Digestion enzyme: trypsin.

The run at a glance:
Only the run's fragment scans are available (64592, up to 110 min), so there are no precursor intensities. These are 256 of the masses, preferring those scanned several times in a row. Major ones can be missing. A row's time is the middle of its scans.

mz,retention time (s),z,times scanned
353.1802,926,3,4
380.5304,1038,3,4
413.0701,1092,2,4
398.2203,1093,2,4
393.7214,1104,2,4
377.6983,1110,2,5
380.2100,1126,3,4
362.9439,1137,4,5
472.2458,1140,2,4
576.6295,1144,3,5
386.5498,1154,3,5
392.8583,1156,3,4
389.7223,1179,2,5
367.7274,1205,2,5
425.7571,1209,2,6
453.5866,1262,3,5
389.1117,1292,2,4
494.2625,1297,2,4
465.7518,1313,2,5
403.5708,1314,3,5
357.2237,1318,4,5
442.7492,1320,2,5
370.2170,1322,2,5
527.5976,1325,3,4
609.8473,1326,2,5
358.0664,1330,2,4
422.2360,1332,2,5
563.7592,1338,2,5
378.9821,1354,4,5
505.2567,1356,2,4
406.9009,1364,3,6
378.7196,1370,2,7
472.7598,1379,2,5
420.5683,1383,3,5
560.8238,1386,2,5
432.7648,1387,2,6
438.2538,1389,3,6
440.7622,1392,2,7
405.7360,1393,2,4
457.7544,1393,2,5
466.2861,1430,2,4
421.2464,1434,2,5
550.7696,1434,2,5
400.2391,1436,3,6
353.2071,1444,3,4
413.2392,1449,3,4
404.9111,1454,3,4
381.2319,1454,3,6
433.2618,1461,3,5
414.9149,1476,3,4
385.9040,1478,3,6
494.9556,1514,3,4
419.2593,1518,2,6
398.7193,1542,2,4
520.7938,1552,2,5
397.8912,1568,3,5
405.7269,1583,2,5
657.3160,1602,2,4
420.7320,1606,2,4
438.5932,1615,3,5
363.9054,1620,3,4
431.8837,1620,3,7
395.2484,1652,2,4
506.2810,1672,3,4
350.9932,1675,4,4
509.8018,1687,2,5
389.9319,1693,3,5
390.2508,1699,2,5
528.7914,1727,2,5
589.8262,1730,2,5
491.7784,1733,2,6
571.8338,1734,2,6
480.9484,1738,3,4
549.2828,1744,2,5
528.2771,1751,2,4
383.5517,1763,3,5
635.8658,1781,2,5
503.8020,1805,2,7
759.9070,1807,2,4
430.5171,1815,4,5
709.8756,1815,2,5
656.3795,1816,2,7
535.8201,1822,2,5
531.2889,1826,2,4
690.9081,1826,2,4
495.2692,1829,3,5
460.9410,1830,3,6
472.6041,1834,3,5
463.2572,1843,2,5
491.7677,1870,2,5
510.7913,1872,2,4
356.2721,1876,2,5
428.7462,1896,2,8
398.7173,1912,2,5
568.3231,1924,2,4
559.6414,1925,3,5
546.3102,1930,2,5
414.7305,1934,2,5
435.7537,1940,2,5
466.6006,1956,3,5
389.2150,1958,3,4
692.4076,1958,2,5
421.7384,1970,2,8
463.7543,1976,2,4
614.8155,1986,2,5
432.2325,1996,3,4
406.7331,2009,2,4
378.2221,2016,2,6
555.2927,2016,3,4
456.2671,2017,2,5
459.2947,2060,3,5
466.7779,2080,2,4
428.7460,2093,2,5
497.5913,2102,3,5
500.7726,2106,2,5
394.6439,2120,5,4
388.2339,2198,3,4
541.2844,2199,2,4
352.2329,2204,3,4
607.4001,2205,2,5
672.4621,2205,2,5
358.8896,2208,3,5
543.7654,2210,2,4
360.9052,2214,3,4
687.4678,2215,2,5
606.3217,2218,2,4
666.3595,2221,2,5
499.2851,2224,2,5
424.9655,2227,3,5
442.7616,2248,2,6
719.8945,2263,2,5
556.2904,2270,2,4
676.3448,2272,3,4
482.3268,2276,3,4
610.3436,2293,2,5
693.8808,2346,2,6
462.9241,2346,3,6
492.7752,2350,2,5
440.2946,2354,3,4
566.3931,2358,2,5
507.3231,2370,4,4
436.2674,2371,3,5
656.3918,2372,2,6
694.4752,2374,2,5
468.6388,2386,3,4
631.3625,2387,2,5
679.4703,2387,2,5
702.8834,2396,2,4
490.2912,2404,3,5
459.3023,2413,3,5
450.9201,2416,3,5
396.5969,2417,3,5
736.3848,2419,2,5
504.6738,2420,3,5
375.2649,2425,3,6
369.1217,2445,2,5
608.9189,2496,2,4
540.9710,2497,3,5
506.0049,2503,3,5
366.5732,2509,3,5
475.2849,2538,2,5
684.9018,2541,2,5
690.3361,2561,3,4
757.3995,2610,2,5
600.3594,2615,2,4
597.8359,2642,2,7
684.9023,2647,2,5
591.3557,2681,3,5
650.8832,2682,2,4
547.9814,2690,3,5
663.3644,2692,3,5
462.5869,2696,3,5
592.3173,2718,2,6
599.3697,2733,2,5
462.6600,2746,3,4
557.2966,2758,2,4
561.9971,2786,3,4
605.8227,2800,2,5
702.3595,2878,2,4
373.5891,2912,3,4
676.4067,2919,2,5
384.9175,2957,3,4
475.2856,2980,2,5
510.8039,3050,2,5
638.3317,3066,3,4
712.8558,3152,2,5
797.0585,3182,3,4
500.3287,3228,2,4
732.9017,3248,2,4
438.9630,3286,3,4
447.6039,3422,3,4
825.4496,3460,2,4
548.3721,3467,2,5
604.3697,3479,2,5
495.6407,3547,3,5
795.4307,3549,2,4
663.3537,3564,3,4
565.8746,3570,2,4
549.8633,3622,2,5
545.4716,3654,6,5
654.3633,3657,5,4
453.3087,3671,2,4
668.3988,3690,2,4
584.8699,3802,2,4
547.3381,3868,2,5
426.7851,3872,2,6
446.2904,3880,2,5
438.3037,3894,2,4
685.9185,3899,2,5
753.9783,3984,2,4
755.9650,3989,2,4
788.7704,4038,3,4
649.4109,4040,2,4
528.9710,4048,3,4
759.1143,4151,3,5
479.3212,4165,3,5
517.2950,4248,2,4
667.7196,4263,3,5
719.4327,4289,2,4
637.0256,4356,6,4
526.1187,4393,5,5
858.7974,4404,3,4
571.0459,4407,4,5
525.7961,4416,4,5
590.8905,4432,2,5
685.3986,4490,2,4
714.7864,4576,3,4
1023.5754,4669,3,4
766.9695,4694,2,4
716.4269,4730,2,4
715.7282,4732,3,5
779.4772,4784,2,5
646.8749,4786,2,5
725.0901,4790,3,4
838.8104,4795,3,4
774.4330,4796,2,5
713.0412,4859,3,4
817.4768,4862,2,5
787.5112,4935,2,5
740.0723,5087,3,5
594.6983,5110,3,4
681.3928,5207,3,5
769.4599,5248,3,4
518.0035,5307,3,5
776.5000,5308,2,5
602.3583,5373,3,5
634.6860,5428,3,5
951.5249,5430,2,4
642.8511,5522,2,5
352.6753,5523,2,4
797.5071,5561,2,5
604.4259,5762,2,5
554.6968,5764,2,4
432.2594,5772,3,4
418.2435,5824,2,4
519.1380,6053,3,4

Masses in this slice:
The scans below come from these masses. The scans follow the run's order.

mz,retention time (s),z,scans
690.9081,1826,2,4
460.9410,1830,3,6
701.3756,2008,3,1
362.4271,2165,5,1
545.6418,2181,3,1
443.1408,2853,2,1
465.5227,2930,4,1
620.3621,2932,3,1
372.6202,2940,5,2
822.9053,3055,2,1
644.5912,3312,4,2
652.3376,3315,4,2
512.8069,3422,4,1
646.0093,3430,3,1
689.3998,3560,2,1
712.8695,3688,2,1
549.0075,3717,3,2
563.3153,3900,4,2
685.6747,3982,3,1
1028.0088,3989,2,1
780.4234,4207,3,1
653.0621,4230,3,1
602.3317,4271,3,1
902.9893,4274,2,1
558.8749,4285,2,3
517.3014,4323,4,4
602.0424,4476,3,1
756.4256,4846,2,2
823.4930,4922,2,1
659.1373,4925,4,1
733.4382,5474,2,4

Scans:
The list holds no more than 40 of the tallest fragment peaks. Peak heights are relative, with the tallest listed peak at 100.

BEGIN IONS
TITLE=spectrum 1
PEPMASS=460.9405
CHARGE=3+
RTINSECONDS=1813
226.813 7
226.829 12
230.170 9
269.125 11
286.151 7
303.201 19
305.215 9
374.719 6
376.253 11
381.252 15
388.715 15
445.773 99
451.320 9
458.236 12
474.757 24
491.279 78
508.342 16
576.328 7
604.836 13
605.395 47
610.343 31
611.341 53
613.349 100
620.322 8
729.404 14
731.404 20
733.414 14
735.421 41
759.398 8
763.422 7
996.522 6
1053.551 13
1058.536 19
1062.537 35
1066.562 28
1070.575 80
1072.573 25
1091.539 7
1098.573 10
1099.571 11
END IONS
Peptide matches: {"(tmtpro)-ADERPGK(tmtpro)": "99%"}
Interpreted peaks:
303.201 → y3(2+)
305.215 → intact tag
376.253 → b1
381.252 → y4(2+)
388.715 → b4(2+)
445.773 → y5(2+)
451.320 → y1
491.279 → b2
508.342 → y2
605.395 → y3
620.322 → b3
759.398 → b4-NH3

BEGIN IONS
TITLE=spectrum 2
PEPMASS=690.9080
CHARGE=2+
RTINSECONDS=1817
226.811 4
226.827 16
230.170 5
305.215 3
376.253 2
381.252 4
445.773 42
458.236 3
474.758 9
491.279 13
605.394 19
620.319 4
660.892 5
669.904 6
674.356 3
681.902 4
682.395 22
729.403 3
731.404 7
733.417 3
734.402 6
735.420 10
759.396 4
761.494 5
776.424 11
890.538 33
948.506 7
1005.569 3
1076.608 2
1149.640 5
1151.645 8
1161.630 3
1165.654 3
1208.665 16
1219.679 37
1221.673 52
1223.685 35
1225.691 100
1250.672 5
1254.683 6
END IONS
Same neutral mass as scan 1, at another charge and at about the same time. Shared peaks include that scan's b1, b2, b3, y3, y4(2+) and y5(2+).
Peptide matches: {"(tmtpro)-ADERPGK(tmtpro)": "90%"}
Interpreted peaks:
305.215 → intact tag
376.253 → b1
381.252 → y4(2+)
445.773 → y5(2+)
491.279 → b2
605.394 → y3
620.319 → b3
681.902 → precursor-H2O(2+)
682.395 → precursor-NH3(2+)
759.396 → b4-NH3
761.494 → y4
776.424 → b4
890.538 → y5
1005.569 → y6

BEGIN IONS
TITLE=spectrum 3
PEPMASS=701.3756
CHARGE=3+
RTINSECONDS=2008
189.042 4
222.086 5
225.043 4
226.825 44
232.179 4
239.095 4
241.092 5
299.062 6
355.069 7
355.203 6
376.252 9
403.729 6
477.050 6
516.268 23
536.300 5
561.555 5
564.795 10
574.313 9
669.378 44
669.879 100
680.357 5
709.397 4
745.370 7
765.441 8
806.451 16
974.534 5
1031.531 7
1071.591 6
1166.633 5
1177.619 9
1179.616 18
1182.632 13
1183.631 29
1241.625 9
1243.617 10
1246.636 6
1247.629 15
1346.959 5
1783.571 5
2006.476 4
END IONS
Peptide matches: {"(tmtpro)-RGNGNNNPPAPPPPGSVR": "60%"}
Interpreted peaks:
355.203 → y7(2+)
403.729 → y8(2+)
516.268 → b7(2+)
536.300 → y11(2+)
564.795 → b8(2+)
709.397 → y7
806.451 → y8
974.534 → y10
1031.531 → b7
1071.591 → y11

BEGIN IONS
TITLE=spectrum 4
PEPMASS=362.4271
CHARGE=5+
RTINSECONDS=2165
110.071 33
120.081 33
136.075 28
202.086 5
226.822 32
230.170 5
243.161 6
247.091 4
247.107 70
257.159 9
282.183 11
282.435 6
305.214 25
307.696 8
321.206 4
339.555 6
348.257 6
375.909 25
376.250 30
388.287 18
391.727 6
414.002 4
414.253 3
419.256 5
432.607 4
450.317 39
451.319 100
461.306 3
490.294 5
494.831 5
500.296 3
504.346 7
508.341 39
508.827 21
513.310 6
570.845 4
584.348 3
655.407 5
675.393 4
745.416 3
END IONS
Peptide matches: {"(tmtpro)-AHAK(tmtpro)HFGK(tmtpro)": "95%"}
Interpreted peaks:
110.071 → H immonium
120.081 → F immonium
257.159 → b2(2+)
305.214 → intact tag
339.555 → b4(3+)
348.257 → a1
376.250 → b1
432.607 → y6(3+)
451.319 → y1
504.346 → int AK(tmtpro)
508.341 → y2
508.827 → b4(2+)
513.310 → b2
584.348 → b3
655.407 → y3

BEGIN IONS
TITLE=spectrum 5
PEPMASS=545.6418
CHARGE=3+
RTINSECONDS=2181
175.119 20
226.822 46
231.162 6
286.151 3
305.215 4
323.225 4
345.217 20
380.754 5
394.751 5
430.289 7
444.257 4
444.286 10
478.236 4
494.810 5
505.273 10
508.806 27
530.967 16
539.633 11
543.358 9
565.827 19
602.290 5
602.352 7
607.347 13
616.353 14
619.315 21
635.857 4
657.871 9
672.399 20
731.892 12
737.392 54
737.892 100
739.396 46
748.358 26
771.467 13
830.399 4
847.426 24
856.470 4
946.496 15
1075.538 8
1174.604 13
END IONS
Peptide matches: {"(tmtpro)-RVEVVENTTQR": "99%"}
Interpreted peaks:
175.119 → y1
231.162 → b1(2+)
286.151 → y2-NH3
305.215 → intact tag
345.217 → b3(2+)
394.751 → b4(2+)
444.286 → b5(2+)
505.273 → y4
508.806 → b6(2+)
543.358 → b2-NH3
565.827 → b7(2+)
602.290 → y5-NH3
607.347 → b8-H2O(2+)
616.353 → b8(2+)
619.315 → y5
657.871 → b9-H2O(2+)
672.399 → b3-NH3
748.358 → y6
771.467 → b4-NH3
830.399 → y7-NH3
847.426 → y7
946.496 → y8
1075.538 → y9
1174.604 → y10

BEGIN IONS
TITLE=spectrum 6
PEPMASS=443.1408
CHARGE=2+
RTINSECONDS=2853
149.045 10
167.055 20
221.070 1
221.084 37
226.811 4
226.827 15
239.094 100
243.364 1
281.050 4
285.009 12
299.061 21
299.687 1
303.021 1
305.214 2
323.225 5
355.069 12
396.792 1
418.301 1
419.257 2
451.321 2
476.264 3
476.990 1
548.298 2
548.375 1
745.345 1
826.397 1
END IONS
Peptide matches: unassigned

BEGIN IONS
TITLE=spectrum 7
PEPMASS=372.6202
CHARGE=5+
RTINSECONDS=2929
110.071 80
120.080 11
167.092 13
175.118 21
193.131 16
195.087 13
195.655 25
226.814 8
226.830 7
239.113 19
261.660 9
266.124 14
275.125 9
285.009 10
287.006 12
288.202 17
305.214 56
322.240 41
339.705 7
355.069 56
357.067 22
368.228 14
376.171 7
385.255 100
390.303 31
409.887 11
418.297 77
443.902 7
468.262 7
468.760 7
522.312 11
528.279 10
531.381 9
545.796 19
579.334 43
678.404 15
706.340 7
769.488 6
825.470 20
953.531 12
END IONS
Peptide matches: {"(tmtpro)-ILTHHQFVGHPLR": "99%"}
Interpreted peaks:
110.071 → H immonium
120.080 → F immonium
167.092 → int GH-CO
175.118 → y1
193.131 → y3(2+)
195.087 → int GH
239.113 → int TH
261.660 → y4(2+)
266.124 → int HQ
275.125 → int HH
288.202 → y2
305.214 → intact tag
339.705 → y6(2+)
368.228 → y3-NH3
376.171 → int THH
385.255 → y3
390.303 → a1
409.887 → y10(3+)
418.297 → b1
468.760 → y8-NH3(2+)
522.312 → y4
531.381 → b2
545.796 → y9(2+)
579.334 → y5
678.404 → y6
769.488 → b4
825.470 → y7
953.531 → y8

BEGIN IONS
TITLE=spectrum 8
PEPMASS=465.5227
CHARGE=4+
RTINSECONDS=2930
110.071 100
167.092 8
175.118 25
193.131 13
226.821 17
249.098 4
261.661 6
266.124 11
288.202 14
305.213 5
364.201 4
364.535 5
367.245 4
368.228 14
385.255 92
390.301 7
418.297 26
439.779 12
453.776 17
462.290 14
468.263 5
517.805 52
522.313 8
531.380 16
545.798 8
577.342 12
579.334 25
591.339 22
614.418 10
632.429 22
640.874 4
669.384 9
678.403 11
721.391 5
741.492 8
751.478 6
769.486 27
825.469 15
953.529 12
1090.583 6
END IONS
Same neutral mass as scan 7, at another charge and at about the same time. Recurring here: that scan's y3(2+), y4, y4(2+), y5, y6, y7, y8 and y9(2+).
Peptide matches: {"(tmtpro)-ILTHHQFVGHPLR": "99%"}
Interpreted peaks:
110.071 → H immonium
175.118 → y1
193.131 → y3(2+)
261.661 → y4(2+)
266.124 → int HQ
288.202 → y2
305.213 → intact tag
364.201 → y9(3+)
364.535 → y9(3+) M+1
367.245 → y3-H2O
368.228 → y3-NH3
385.255 → y3
390.301 → a1
418.297 → b1
453.776 → b5(2+)
517.805 → b6(2+)
522.313 → y4
531.380 → b2
545.798 → y9(2+)
579.334 → y5
591.339 → b7(2+)
614.418 → b3-H2O
632.429 → b3
640.874 → b8(2+)
669.384 → b9(2+)
678.403 → y6
721.391 → y12(2+)
741.492 → a4
751.478 → b4-H2O
769.486 → b4
825.469 → y7
953.529 → y8
1090.583 → y9

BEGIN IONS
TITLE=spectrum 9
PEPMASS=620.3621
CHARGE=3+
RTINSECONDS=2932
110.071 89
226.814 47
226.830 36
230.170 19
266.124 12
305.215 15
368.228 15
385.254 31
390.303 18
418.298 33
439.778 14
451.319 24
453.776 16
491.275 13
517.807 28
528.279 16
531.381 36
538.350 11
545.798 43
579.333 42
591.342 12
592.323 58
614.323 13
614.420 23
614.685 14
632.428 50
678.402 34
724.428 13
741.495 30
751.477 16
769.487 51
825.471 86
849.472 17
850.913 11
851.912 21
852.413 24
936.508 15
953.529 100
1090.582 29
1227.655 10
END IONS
The same neutral mass as scan 7, in a different charge state and at about the same time. Shared peaks include that scan's b2, b4, y3, y5, y6, y7, y8 and y9(2+).
Peptide matches: {"(tmtpro)-ILTHHQFVGHPLR": "99%"}
Interpreted peaks:
110.071 → H immonium
266.124 → int HQ
305.215 → intact tag
368.228 → y3-NH3
385.254 → y3
390.303 → a1
418.298 → b1
453.776 → b5(2+)
517.807 → b6(2+)
531.381 → b2
545.798 → y9(2+)
579.333 → y5
591.342 → b7(2+)
614.323 → y10(2+)
614.420 → b3-H2O
614.685 → precursor-NH3(3+)
632.428 → b3
678.402 → y6
741.495 → a4
751.477 → b4-H2O
769.487 → b4
825.471 → y7
936.508 → y8-NH3
953.529 → y8
1090.582 → y9
1227.655 → y10

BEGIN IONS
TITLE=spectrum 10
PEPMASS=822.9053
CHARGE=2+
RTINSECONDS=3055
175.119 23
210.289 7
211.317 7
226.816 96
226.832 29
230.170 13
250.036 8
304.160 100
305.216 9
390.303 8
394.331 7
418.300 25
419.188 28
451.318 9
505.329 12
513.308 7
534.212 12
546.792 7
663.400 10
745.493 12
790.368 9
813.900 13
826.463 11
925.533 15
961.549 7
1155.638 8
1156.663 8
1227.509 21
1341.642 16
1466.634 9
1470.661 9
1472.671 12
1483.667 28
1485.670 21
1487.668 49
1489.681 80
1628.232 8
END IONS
Peptide matches: {"(tmtpro)-LSASYVGEDN(deam)ER": "99%"}
Interpreted peaks:
175.119 → y1
304.160 → y2
305.216 → intact tag
390.303 → a1
418.300 → b1
419.188 → y3
505.329 → b2
534.212 → y4
663.400 → b4
813.900 → precursor-H2O(2+)
826.463 → b5
925.533 → b6
1227.509 → y11
1341.642 → b10

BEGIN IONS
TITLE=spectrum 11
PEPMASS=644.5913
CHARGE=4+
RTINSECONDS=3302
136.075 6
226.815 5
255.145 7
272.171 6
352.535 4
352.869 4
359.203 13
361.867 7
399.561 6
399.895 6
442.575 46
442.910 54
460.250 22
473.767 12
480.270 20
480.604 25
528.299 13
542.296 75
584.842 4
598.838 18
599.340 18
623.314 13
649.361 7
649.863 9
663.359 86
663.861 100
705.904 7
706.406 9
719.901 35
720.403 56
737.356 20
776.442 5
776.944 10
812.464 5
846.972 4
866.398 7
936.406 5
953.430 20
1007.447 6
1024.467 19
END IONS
Peptide matches: {"(tmtpro)-VRQEEHIELIASENYTSPR": "99%"}
Interpreted peaks:
136.075 → Y immonium
255.145 → y2-NH3
272.171 → y2
359.203 → y3
361.867 → b6(3+)
399.561 → b7(3+)
399.895 → b7(3+) M+1
442.575 → b8(3+)
442.910 → b8(3+) M+1
460.250 → y4
473.767 → b5(2+)
480.270 → b9(3+)
480.604 → b9(3+) M+1
542.296 → b6(2+)
598.838 → b7(2+)
599.340 → b7(2+) M+1
623.314 → y5
663.359 → b8(2+)
663.861 → b8(2+) M+1
719.901 → b9(2+)
720.403 → b9(2+) M+1
737.356 → y6
776.442 → b10(2+)
776.944 → b10(2+) M+1
846.972 → b12-NH3(2+)
866.398 → y7
936.406 → y8-NH3
953.430 → y8
1007.447 → y9-NH3
1024.467 → y9

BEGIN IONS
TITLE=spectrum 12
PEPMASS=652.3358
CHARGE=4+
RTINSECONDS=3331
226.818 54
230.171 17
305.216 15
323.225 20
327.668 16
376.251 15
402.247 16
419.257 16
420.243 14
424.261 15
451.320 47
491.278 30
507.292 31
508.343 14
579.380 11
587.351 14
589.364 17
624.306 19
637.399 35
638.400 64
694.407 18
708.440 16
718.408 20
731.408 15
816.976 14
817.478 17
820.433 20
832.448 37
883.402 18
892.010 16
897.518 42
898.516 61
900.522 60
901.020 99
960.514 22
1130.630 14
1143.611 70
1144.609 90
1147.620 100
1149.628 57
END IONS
Peptide matches: {"(tmtpro)-DAVTEFEQHRDEHAWK(tmtpro)": "90%"}
Interpreted peaks:
305.216 → intact tag
420.243 → b1
451.320 → y1
491.278 → b2
637.399 → y2
708.440 → y3
820.433 → b5
Probable second peptide in the scan: (tmtpro)-NVAEVALER [z=2] - y5 587.351, b3 589.364, b4 718.408, b5 817.478, b8 1130.630

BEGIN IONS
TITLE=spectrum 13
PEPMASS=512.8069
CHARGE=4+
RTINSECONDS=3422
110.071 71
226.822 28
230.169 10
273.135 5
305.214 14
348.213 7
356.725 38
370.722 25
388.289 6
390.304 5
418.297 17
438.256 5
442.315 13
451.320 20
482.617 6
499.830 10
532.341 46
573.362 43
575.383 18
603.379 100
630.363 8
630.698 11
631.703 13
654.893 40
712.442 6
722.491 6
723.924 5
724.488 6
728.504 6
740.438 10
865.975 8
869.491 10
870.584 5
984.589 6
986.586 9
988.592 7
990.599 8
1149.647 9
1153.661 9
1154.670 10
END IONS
Peptide matches: {"(tmtpro)-INAHYFDK(tmtpro)K(tmtpro)": "99%"}
Interpreted peaks:
110.071 → H immonium
305.214 → intact tag
370.722 → b4(2+)
390.304 → a1
418.297 → b1
442.315 → y2(2+)
451.320 → y1
482.617 → y6(3+)
499.830 → y3(2+)
532.341 → b2
573.362 → y4(2+)
575.383 → a3
603.379 → b3
654.893 → y5(2+)
712.442 → a4
740.438 → b4

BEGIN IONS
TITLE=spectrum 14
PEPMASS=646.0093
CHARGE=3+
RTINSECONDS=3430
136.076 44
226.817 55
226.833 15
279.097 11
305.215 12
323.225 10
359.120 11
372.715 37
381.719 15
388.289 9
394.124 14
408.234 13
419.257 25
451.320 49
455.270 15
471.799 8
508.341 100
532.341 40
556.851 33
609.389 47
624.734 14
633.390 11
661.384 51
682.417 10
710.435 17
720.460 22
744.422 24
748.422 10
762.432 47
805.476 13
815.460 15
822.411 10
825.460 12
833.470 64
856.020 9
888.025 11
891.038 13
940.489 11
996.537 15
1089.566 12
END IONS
Peptide matches: {"(tmtpro)-NIETAYDDTTGK(tmtpro)": "99%"}
Interpreted peaks:
136.076 → Y immonium
279.097 → int YD
305.215 → intact tag
394.124 → int YDD
419.257 → b1
451.320 → y1
508.341 → y2
532.341 → b2
609.389 → y3
633.390 → a3
661.384 → b3
710.435 → y4
744.422 → b4-H2O
762.432 → b4
805.476 → a5
815.460 → b5-H2O
825.460 → y5
833.470 → b5
940.489 → y6
996.537 → b6

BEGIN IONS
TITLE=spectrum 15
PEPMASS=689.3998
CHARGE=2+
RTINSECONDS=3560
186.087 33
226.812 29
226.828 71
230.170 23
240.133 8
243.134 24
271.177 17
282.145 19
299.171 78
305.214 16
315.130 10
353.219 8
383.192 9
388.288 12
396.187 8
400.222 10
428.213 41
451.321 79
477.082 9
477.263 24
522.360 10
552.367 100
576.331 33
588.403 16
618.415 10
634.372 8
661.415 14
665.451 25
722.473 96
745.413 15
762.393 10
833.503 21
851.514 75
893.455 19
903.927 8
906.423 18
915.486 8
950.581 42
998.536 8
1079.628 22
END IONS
Peptide matches: {"NALEVEGLTK(tmtpro)": "99%"}
Interpreted peaks:
186.087 → b2
243.134 → int LE
271.177 → a3
282.145 → b3-NH3
299.171 → b3
305.214 → intact tag
400.222 → a4
428.213 → b4
451.321 → y1
552.367 → y2
665.451 → y3
722.473 → y4
833.503 → y5-H2O
851.514 → y5
950.581 → y6
1079.628 → y7

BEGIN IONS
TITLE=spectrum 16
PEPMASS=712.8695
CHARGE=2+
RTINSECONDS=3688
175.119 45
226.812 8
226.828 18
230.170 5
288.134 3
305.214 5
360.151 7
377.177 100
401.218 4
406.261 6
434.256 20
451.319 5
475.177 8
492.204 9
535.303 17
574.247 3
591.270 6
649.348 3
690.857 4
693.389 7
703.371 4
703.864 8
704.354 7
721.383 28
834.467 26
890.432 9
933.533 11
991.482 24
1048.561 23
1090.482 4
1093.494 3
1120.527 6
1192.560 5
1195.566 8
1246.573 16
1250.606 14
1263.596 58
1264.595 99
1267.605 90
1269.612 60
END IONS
Peptide matches: {"(tmtpro)-ETWLVDSDR": "99%"}
Interpreted peaks:
175.119 → y1
288.134 → int TW
305.214 → intact tag
360.151 → y3-NH3
377.177 → y3
401.218 → int TWL
406.261 → a1
434.256 → b1
475.177 → y4-NH3
492.204 → y4
535.303 → b2
574.247 → y5-NH3
591.270 → y5
693.389 → a3
703.371 → b3-H2O
703.864 → precursor-H2O(2+)
704.354 → y6
721.383 → b3
834.467 → b4
890.432 → y7
933.533 → b5
991.482 → y8
1048.561 → b6

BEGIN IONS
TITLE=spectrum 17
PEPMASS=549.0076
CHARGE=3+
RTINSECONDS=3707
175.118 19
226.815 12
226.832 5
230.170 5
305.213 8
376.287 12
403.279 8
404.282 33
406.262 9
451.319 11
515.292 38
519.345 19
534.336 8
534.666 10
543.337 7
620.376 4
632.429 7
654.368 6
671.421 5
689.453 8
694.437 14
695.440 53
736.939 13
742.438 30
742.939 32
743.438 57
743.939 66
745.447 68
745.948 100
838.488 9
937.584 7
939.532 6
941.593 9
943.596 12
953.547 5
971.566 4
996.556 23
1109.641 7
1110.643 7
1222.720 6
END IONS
Peptide matches: {"(tmtpro)-TLLGTALRPAATR": "99%"}
Interpreted peaks:
175.118 → y1
305.213 → intact tag
406.262 → b1
515.292 → y5
519.345 → b2
620.376 → y12(2+)
632.429 → b3
654.368 → y6-NH3
689.453 → b4
838.488 → y8-NH3
939.532 → y9-NH3
996.556 → y10-NH3
1109.641 → y11-NH3
1110.643 → y11-NH3 M+1
1222.720 → y12-NH3

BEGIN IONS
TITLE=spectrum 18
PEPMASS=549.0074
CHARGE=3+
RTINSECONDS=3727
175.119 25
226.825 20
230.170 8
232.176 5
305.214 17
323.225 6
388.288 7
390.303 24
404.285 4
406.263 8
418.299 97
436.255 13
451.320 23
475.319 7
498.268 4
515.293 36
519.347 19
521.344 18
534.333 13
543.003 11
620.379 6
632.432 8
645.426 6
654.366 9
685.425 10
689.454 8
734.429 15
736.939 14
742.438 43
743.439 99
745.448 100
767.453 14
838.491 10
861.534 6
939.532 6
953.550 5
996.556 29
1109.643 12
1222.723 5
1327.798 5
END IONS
The same precursor as scan 17 and at about the same time. Recurring here: scan 17's b1, b2, b3, b4, y1, y5 and y12(2+).
Peptide matches: {"(tmtpro)-TLLGTALRPAATR": "99%"}
Interpreted peaks:
175.119 → y1
305.214 → intact tag
406.263 → b1
498.268 → y5-NH3
515.293 → y5
519.347 → b2
543.003 → precursor-H2O(3+)
620.379 → y12(2+)
632.432 → b3
654.366 → y6-NH3
685.425 → b11(2+)
689.454 → b4
767.453 → y7-NH3
838.491 → y8-NH3
861.534 → b6
939.532 → y9-NH3
996.556 → y10-NH3
1109.643 → y11-NH3
1222.723 → y12-NH3

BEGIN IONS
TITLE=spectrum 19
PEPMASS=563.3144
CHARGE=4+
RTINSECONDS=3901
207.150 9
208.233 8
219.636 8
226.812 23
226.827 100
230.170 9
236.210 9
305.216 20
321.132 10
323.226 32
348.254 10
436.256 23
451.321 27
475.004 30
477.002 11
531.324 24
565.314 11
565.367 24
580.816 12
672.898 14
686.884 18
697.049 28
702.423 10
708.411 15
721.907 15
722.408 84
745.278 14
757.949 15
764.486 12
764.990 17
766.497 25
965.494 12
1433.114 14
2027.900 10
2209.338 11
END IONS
Peptide matches: unassigned

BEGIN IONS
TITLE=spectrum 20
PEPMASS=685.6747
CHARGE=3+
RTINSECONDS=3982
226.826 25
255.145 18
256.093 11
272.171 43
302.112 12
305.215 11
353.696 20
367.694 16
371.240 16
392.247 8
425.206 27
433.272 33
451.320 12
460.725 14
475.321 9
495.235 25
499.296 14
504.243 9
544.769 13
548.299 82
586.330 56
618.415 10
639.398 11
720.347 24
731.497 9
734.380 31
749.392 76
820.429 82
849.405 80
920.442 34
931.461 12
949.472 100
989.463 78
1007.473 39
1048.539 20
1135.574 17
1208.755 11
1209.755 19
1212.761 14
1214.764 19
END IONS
Peptide matches: {"(tmtpro)-QDWDASVEAYSQVPR": "99%"}
Interpreted peaks:
255.145 → y2-NH3
272.171 → y2
302.112 → int DW
305.215 → intact tag
371.240 → y3
433.272 → b1
499.296 → y4
548.299 → b2
586.330 → y5
734.380 → b3
749.392 → y6
820.429 → y7
849.405 → b4
920.442 → b5
931.461 → y8-H2O
949.472 → y8
989.463 → b6-H2O
1007.473 → b6
1048.539 → y9
1135.574 → y10

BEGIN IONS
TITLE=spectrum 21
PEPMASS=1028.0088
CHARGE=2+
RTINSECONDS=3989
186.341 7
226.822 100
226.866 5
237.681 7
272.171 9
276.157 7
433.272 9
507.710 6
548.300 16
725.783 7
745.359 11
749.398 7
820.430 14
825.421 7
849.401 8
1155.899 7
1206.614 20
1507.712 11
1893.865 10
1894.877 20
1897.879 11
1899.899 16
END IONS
Same neutral mass as scan 20, at another charge and at about the same time. Shared peaks include that scan's b1, b2, b4, y2, y6 and y7.
Peptide matches: {"(tmtpro)-QDWDASVEAYSQVPR": "90%"}
Interpreted peaks:
272.171 → y2
433.272 → b1
548.300 → b2
745.359 → y13-H2O(2+)
749.398 → y6
820.430 → y7
849.401 → b4
1206.614 → y11
1507.712 → y13

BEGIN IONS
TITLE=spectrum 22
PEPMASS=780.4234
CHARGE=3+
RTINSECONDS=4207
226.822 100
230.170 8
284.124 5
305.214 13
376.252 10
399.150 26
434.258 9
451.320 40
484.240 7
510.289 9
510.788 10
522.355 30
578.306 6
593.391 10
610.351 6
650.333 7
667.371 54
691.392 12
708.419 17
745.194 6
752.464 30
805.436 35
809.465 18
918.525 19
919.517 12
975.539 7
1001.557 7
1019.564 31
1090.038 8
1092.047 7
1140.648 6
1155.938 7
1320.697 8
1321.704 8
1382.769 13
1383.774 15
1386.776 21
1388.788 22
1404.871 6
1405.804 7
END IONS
Peptide matches: {"(tmtpro)-ESGLNITPADDLTDAAK(tmtpro)": "99%"}
Interpreted peaks:
284.124 → int PAD
305.214 → intact tag
399.150 → int PADD
434.258 → b1
451.320 → y1
510.289 → y7-H2O(2+)
510.788 → y7-H2O(2+) M+1
522.355 → y2
578.306 → b3
593.391 → y3
691.392 → b4
708.419 → y4
805.436 → b5
809.465 → y5
918.525 → b6
1001.557 → b7-H2O
1019.564 → b7
1320.697 → y10
1321.704 → y10 M+1

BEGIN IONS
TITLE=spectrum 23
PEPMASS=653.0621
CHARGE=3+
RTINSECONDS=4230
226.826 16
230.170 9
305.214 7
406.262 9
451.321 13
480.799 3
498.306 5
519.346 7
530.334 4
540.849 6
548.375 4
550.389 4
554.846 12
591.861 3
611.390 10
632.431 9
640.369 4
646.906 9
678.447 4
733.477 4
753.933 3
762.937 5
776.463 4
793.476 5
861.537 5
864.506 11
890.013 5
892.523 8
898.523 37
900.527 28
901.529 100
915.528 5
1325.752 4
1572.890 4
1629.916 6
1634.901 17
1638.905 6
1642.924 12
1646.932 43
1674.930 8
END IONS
Peptide matches: {"(tmtpro)-TLLTQFRDQVK(tmtpro)": "99%"}
Interpreted peaks:
305.214 → intact tag
406.262 → b1
451.321 → y1
519.346 → b2
550.389 → y2
632.431 → b3
640.369 → b8(2+)
678.447 → y3
733.477 → b4
753.933 → b10(2+)
776.463 → y10(2+)
793.476 → y4
861.537 → b5
1325.752 → y8

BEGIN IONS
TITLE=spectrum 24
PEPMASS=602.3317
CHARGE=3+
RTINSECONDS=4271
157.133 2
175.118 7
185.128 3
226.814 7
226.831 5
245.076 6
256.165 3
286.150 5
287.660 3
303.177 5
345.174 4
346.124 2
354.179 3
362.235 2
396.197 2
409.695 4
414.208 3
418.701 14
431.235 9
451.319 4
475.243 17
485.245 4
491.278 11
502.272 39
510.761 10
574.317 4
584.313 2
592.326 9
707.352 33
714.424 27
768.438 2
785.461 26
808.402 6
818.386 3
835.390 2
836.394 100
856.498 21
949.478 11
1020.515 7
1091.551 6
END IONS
Peptide matches: {"(tmtpro)-GETDELAALVAQQR": "99%"}
Interpreted peaks:
157.133 → int LA-CO
175.118 → y1
185.128 → int LA
245.076 → int DE
256.165 → int LAA
286.150 → y2-NH3
303.177 → y2
346.124 → int ETD
362.235 → b1
414.208 → y3-NH3
431.235 → y3
485.245 → y4-NH3
491.278 → b2
502.272 → y4
574.317 → b3-H2O
584.313 → y5-NH3
592.326 → b3
707.352 → b4
714.424 → y6
768.438 → y7-NH3
785.461 → y7
808.402 → a5
818.386 → b5-H2O
836.394 → b5
856.498 → y8
949.478 → b6
1020.515 → b7
1091.551 → b8

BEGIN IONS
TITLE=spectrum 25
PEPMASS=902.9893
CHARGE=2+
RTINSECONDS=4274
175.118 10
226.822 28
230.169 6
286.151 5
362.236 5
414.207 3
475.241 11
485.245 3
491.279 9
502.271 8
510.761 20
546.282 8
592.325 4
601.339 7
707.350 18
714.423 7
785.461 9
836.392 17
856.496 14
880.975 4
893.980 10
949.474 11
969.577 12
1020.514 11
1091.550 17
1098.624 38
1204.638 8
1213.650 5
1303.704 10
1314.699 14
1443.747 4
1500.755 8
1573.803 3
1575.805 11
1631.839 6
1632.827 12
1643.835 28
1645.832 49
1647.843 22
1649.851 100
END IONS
Same neutral mass as scan 24, at another charge and at about the same time. Shared peaks include that scan's b6, b7, b8, y1, y4, y6, y7 and y8.
Peptide matches: {"(tmtpro)-GETDELAALVAQQR": "99%"}
Interpreted peaks:
175.118 → y1
286.151 → y2-NH3
362.236 → b1
414.207 → y3-NH3
485.245 → y4-NH3
491.279 → b2
502.271 → y4
592.325 → b3
601.339 → y5
707.350 → b4
714.423 → y6
785.461 → y7
836.392 → b5
856.496 → y8
893.980 → precursor-H2O(2+)
949.474 → b6
969.577 → y9
1020.514 → b7
1091.550 → b8
1098.624 → y10
1204.638 → b9
1213.650 → y11
1303.704 → b10
1314.699 → y12
1443.747 → y13

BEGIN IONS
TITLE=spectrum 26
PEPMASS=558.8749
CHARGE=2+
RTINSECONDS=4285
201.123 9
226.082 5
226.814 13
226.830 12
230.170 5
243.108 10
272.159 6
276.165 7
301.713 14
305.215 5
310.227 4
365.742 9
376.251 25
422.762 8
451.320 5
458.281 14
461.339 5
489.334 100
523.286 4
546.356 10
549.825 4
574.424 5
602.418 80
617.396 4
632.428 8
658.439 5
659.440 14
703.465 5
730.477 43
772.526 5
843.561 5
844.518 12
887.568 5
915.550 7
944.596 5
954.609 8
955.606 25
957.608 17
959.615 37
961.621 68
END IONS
Peptide matches: {"(tmtpro)-AVALLAVR": "90%"}
Interpreted peaks:
305.215 → intact tag
376.251 → b1
546.356 → b3
659.440 → b4
772.526 → b5
843.561 → b6

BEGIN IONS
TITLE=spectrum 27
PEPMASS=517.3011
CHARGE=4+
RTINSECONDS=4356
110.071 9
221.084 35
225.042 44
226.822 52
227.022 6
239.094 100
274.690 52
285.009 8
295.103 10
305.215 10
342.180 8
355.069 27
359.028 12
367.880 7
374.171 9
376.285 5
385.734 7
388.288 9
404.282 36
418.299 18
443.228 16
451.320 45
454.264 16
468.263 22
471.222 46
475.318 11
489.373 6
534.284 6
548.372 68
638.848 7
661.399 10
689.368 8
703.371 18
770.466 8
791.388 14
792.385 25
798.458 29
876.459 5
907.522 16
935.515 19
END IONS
Peptide matches: {"(tmtpro)-LGWHHPPFEIPK(tmtpro)": "99%"}
Interpreted peaks:
110.071 → H immonium
274.690 → y2(2+)
305.215 → intact tag
342.180 → int PPF
374.171 → int PFE
418.299 → b1
451.320 → y1
468.263 → b5(2+)
471.222 → int PPFE
475.318 → b2
548.372 → y2
638.848 → b8(2+)
661.399 → b3
703.371 → b9(2+)
770.466 → a4
798.458 → b4
907.522 → a5
935.515 → b5

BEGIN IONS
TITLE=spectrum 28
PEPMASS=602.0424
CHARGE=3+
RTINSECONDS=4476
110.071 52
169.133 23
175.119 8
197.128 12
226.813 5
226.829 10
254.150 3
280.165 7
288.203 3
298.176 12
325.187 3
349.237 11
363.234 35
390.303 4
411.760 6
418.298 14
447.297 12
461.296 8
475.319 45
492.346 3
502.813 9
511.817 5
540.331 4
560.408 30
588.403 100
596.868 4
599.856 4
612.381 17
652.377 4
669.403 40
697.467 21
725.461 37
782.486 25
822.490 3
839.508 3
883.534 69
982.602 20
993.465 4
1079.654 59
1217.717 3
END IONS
Peptide matches: {"(tmtpro)-LGLHPVTLGPQVLR": "99%"}
Interpreted peaks:
110.071 → H immonium
169.133 → int PV-CO
175.119 → y1
197.128 → int PV
280.165 → int PVT-H2O
288.203 → y2
298.176 → int PVT
325.187 → int PQV
363.234 → b4(2+)
390.303 → a1
411.760 → b5(2+)
418.298 → b1
461.296 → b6(2+)
475.319 → b2
502.813 → b7-H2O(2+)
511.817 → b7(2+)
540.331 → y10(2+)
560.408 → a3
588.403 → b3
596.868 → b9(2+)
599.856 → y11-H2O(2+)
612.381 → y5
652.377 → y6-NH3
669.403 → y6
697.467 → a4
725.461 → b4
782.486 → y7
883.534 → y8
982.602 → y9
1079.654 → y10

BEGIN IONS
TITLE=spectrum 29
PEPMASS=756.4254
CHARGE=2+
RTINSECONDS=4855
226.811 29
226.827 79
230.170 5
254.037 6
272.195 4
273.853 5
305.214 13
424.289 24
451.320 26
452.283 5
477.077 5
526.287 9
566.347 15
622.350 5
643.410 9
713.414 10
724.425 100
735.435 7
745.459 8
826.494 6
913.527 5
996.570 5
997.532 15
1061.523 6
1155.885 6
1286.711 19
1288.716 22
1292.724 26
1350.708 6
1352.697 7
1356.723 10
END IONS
Peptide matches: {"(tmtpro)-FM(ox)SLFDK(tmtpro)": "99%"}
Interpreted peaks:
305.214 → intact tag
424.289 → a1
451.320 → y1
452.283 → b1
566.347 → y2
622.350 → b3-CH4SO
713.414 → y3
724.425 → precursor-CH4SO(2+)
735.435 → b4-CH4SO
826.494 → y4
913.527 → y5
996.570 → y6-CH4SO
997.532 → b6-CH4SO
1061.523 → b6

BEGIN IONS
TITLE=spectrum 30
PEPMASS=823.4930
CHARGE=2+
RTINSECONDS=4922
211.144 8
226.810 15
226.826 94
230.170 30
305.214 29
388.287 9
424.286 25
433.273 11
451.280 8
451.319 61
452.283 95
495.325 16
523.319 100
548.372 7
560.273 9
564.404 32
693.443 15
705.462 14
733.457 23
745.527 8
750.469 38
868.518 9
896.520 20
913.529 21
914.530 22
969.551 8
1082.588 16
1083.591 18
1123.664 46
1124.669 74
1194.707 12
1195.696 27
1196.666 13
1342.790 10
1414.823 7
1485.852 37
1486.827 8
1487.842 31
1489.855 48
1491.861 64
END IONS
Peptide matches: {"(tmtpro)-FAPLYGELK(tmtpro)": "99%"}
Interpreted peaks:
211.144 → int PL
305.214 → intact tag
424.286 → a1
451.319 → y1
452.283 → b1
495.325 → a2
523.319 → b2
560.273 → int PLYGE
564.404 → y2
693.443 → y3
705.462 → a4
733.457 → b4
750.469 → y4
896.520 → b5
913.529 → y5
914.530 → y5 M+1
1082.588 → b7
1083.591 → b7 M+1
1123.664 → y7
1194.707 → y8

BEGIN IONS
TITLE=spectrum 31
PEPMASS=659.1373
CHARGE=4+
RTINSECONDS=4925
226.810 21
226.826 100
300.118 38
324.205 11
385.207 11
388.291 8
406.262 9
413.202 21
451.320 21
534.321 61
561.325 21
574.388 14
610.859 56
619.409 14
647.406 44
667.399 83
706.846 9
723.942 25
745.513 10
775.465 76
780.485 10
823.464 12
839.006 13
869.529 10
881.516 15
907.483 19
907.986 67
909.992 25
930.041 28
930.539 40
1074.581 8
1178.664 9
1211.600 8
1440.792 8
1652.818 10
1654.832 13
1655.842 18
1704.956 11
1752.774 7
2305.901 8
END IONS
Peptide matches: {"(tmtpro)-TAGLQPSDLIIVAARPSMGK(tmtpro)": "99%"}
Interpreted peaks:
300.118 → int PSD
406.262 → b1
413.202 → int PSDL
451.320 → y1
534.321 → b3
561.325 → y8(2+)
610.859 → y9(2+)
619.409 → a4
647.406 → b4
667.399 → y10(2+)
723.942 → y11(2+)
775.465 → b5
780.485 → y12(2+)
823.464 → y5
881.516 → y14(2+)
930.041 → y15(2+)
930.539 → y15(2+) M+1
1074.581 → b8

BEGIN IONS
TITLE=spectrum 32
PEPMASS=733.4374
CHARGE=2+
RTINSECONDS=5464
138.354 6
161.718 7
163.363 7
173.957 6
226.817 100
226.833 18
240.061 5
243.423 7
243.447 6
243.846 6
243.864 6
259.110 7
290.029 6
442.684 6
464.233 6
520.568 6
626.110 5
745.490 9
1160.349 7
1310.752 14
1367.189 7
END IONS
Peptide matches: unknown

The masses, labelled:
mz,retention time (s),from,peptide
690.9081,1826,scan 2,(tmtpro)-ADERPGK(tmtpro)
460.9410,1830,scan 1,(tmtpro)-ADERPGK(tmtpro)
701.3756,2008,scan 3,(tmtpro)-RGNGNNNPPAPPPPGSVR (uncertain)
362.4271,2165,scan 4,(tmtpro)-AHAK(tmtpro)HFGK(tmtpro)
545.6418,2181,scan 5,(tmtpro)-RVEVVENTTQR
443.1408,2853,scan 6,unassigned
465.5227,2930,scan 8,(tmtpro)-ILTHHQFVGHPLR
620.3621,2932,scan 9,(tmtpro)-ILTHHQFVGHPLR
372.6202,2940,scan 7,(tmtpro)-ILTHHQFVGHPLR
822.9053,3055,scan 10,(tmtpro)-LSASYVGEDN(deam)ER
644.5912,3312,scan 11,(tmtpro)-VRQEEHIELIASENYTSPR
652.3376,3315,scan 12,(tmtpro)-DAVTEFEQHRDEHAWK(tmtpro)
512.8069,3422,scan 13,(tmtpro)-INAHYFDK(tmtpro)K(tmtpro)
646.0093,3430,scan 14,(tmtpro)-NIETAYDDTTGK(tmtpro)
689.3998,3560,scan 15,NALEVEGLTK(tmtpro)
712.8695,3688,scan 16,(tmtpro)-ETWLVDSDR
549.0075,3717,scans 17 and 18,(tmtpro)-TLLGTALRPAATR
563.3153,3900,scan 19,unassigned
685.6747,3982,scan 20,(tmtpro)-QDWDASVEAYSQVPR
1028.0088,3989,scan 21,(tmtpro)-QDWDASVEAYSQVPR
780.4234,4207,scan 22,(tmtpro)-ESGLNITPADDLTDAAK(tmtpro)
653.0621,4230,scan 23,(tmtpro)-TLLTQFRDQVK(tmtpro)
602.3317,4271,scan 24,(tmtpro)-GETDELAALVAQQR
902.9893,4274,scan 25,(tmtpro)-GETDELAALVAQQR
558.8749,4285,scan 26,(tmtpro)-AVALLAVR
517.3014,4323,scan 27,(tmtpro)-LGWHHPPFEIPK(tmtpro)
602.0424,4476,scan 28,(tmtpro)-LGLHPVTLGPQVLR
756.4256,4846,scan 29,(tmtpro)-FM(ox)SLFDK(tmtpro)
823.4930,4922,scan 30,(tmtpro)-FAPLYGELK(tmtpro)
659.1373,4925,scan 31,(tmtpro)-TAGLQPSDLIIVAARPSMGK(tmtpro)
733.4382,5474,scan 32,unassigned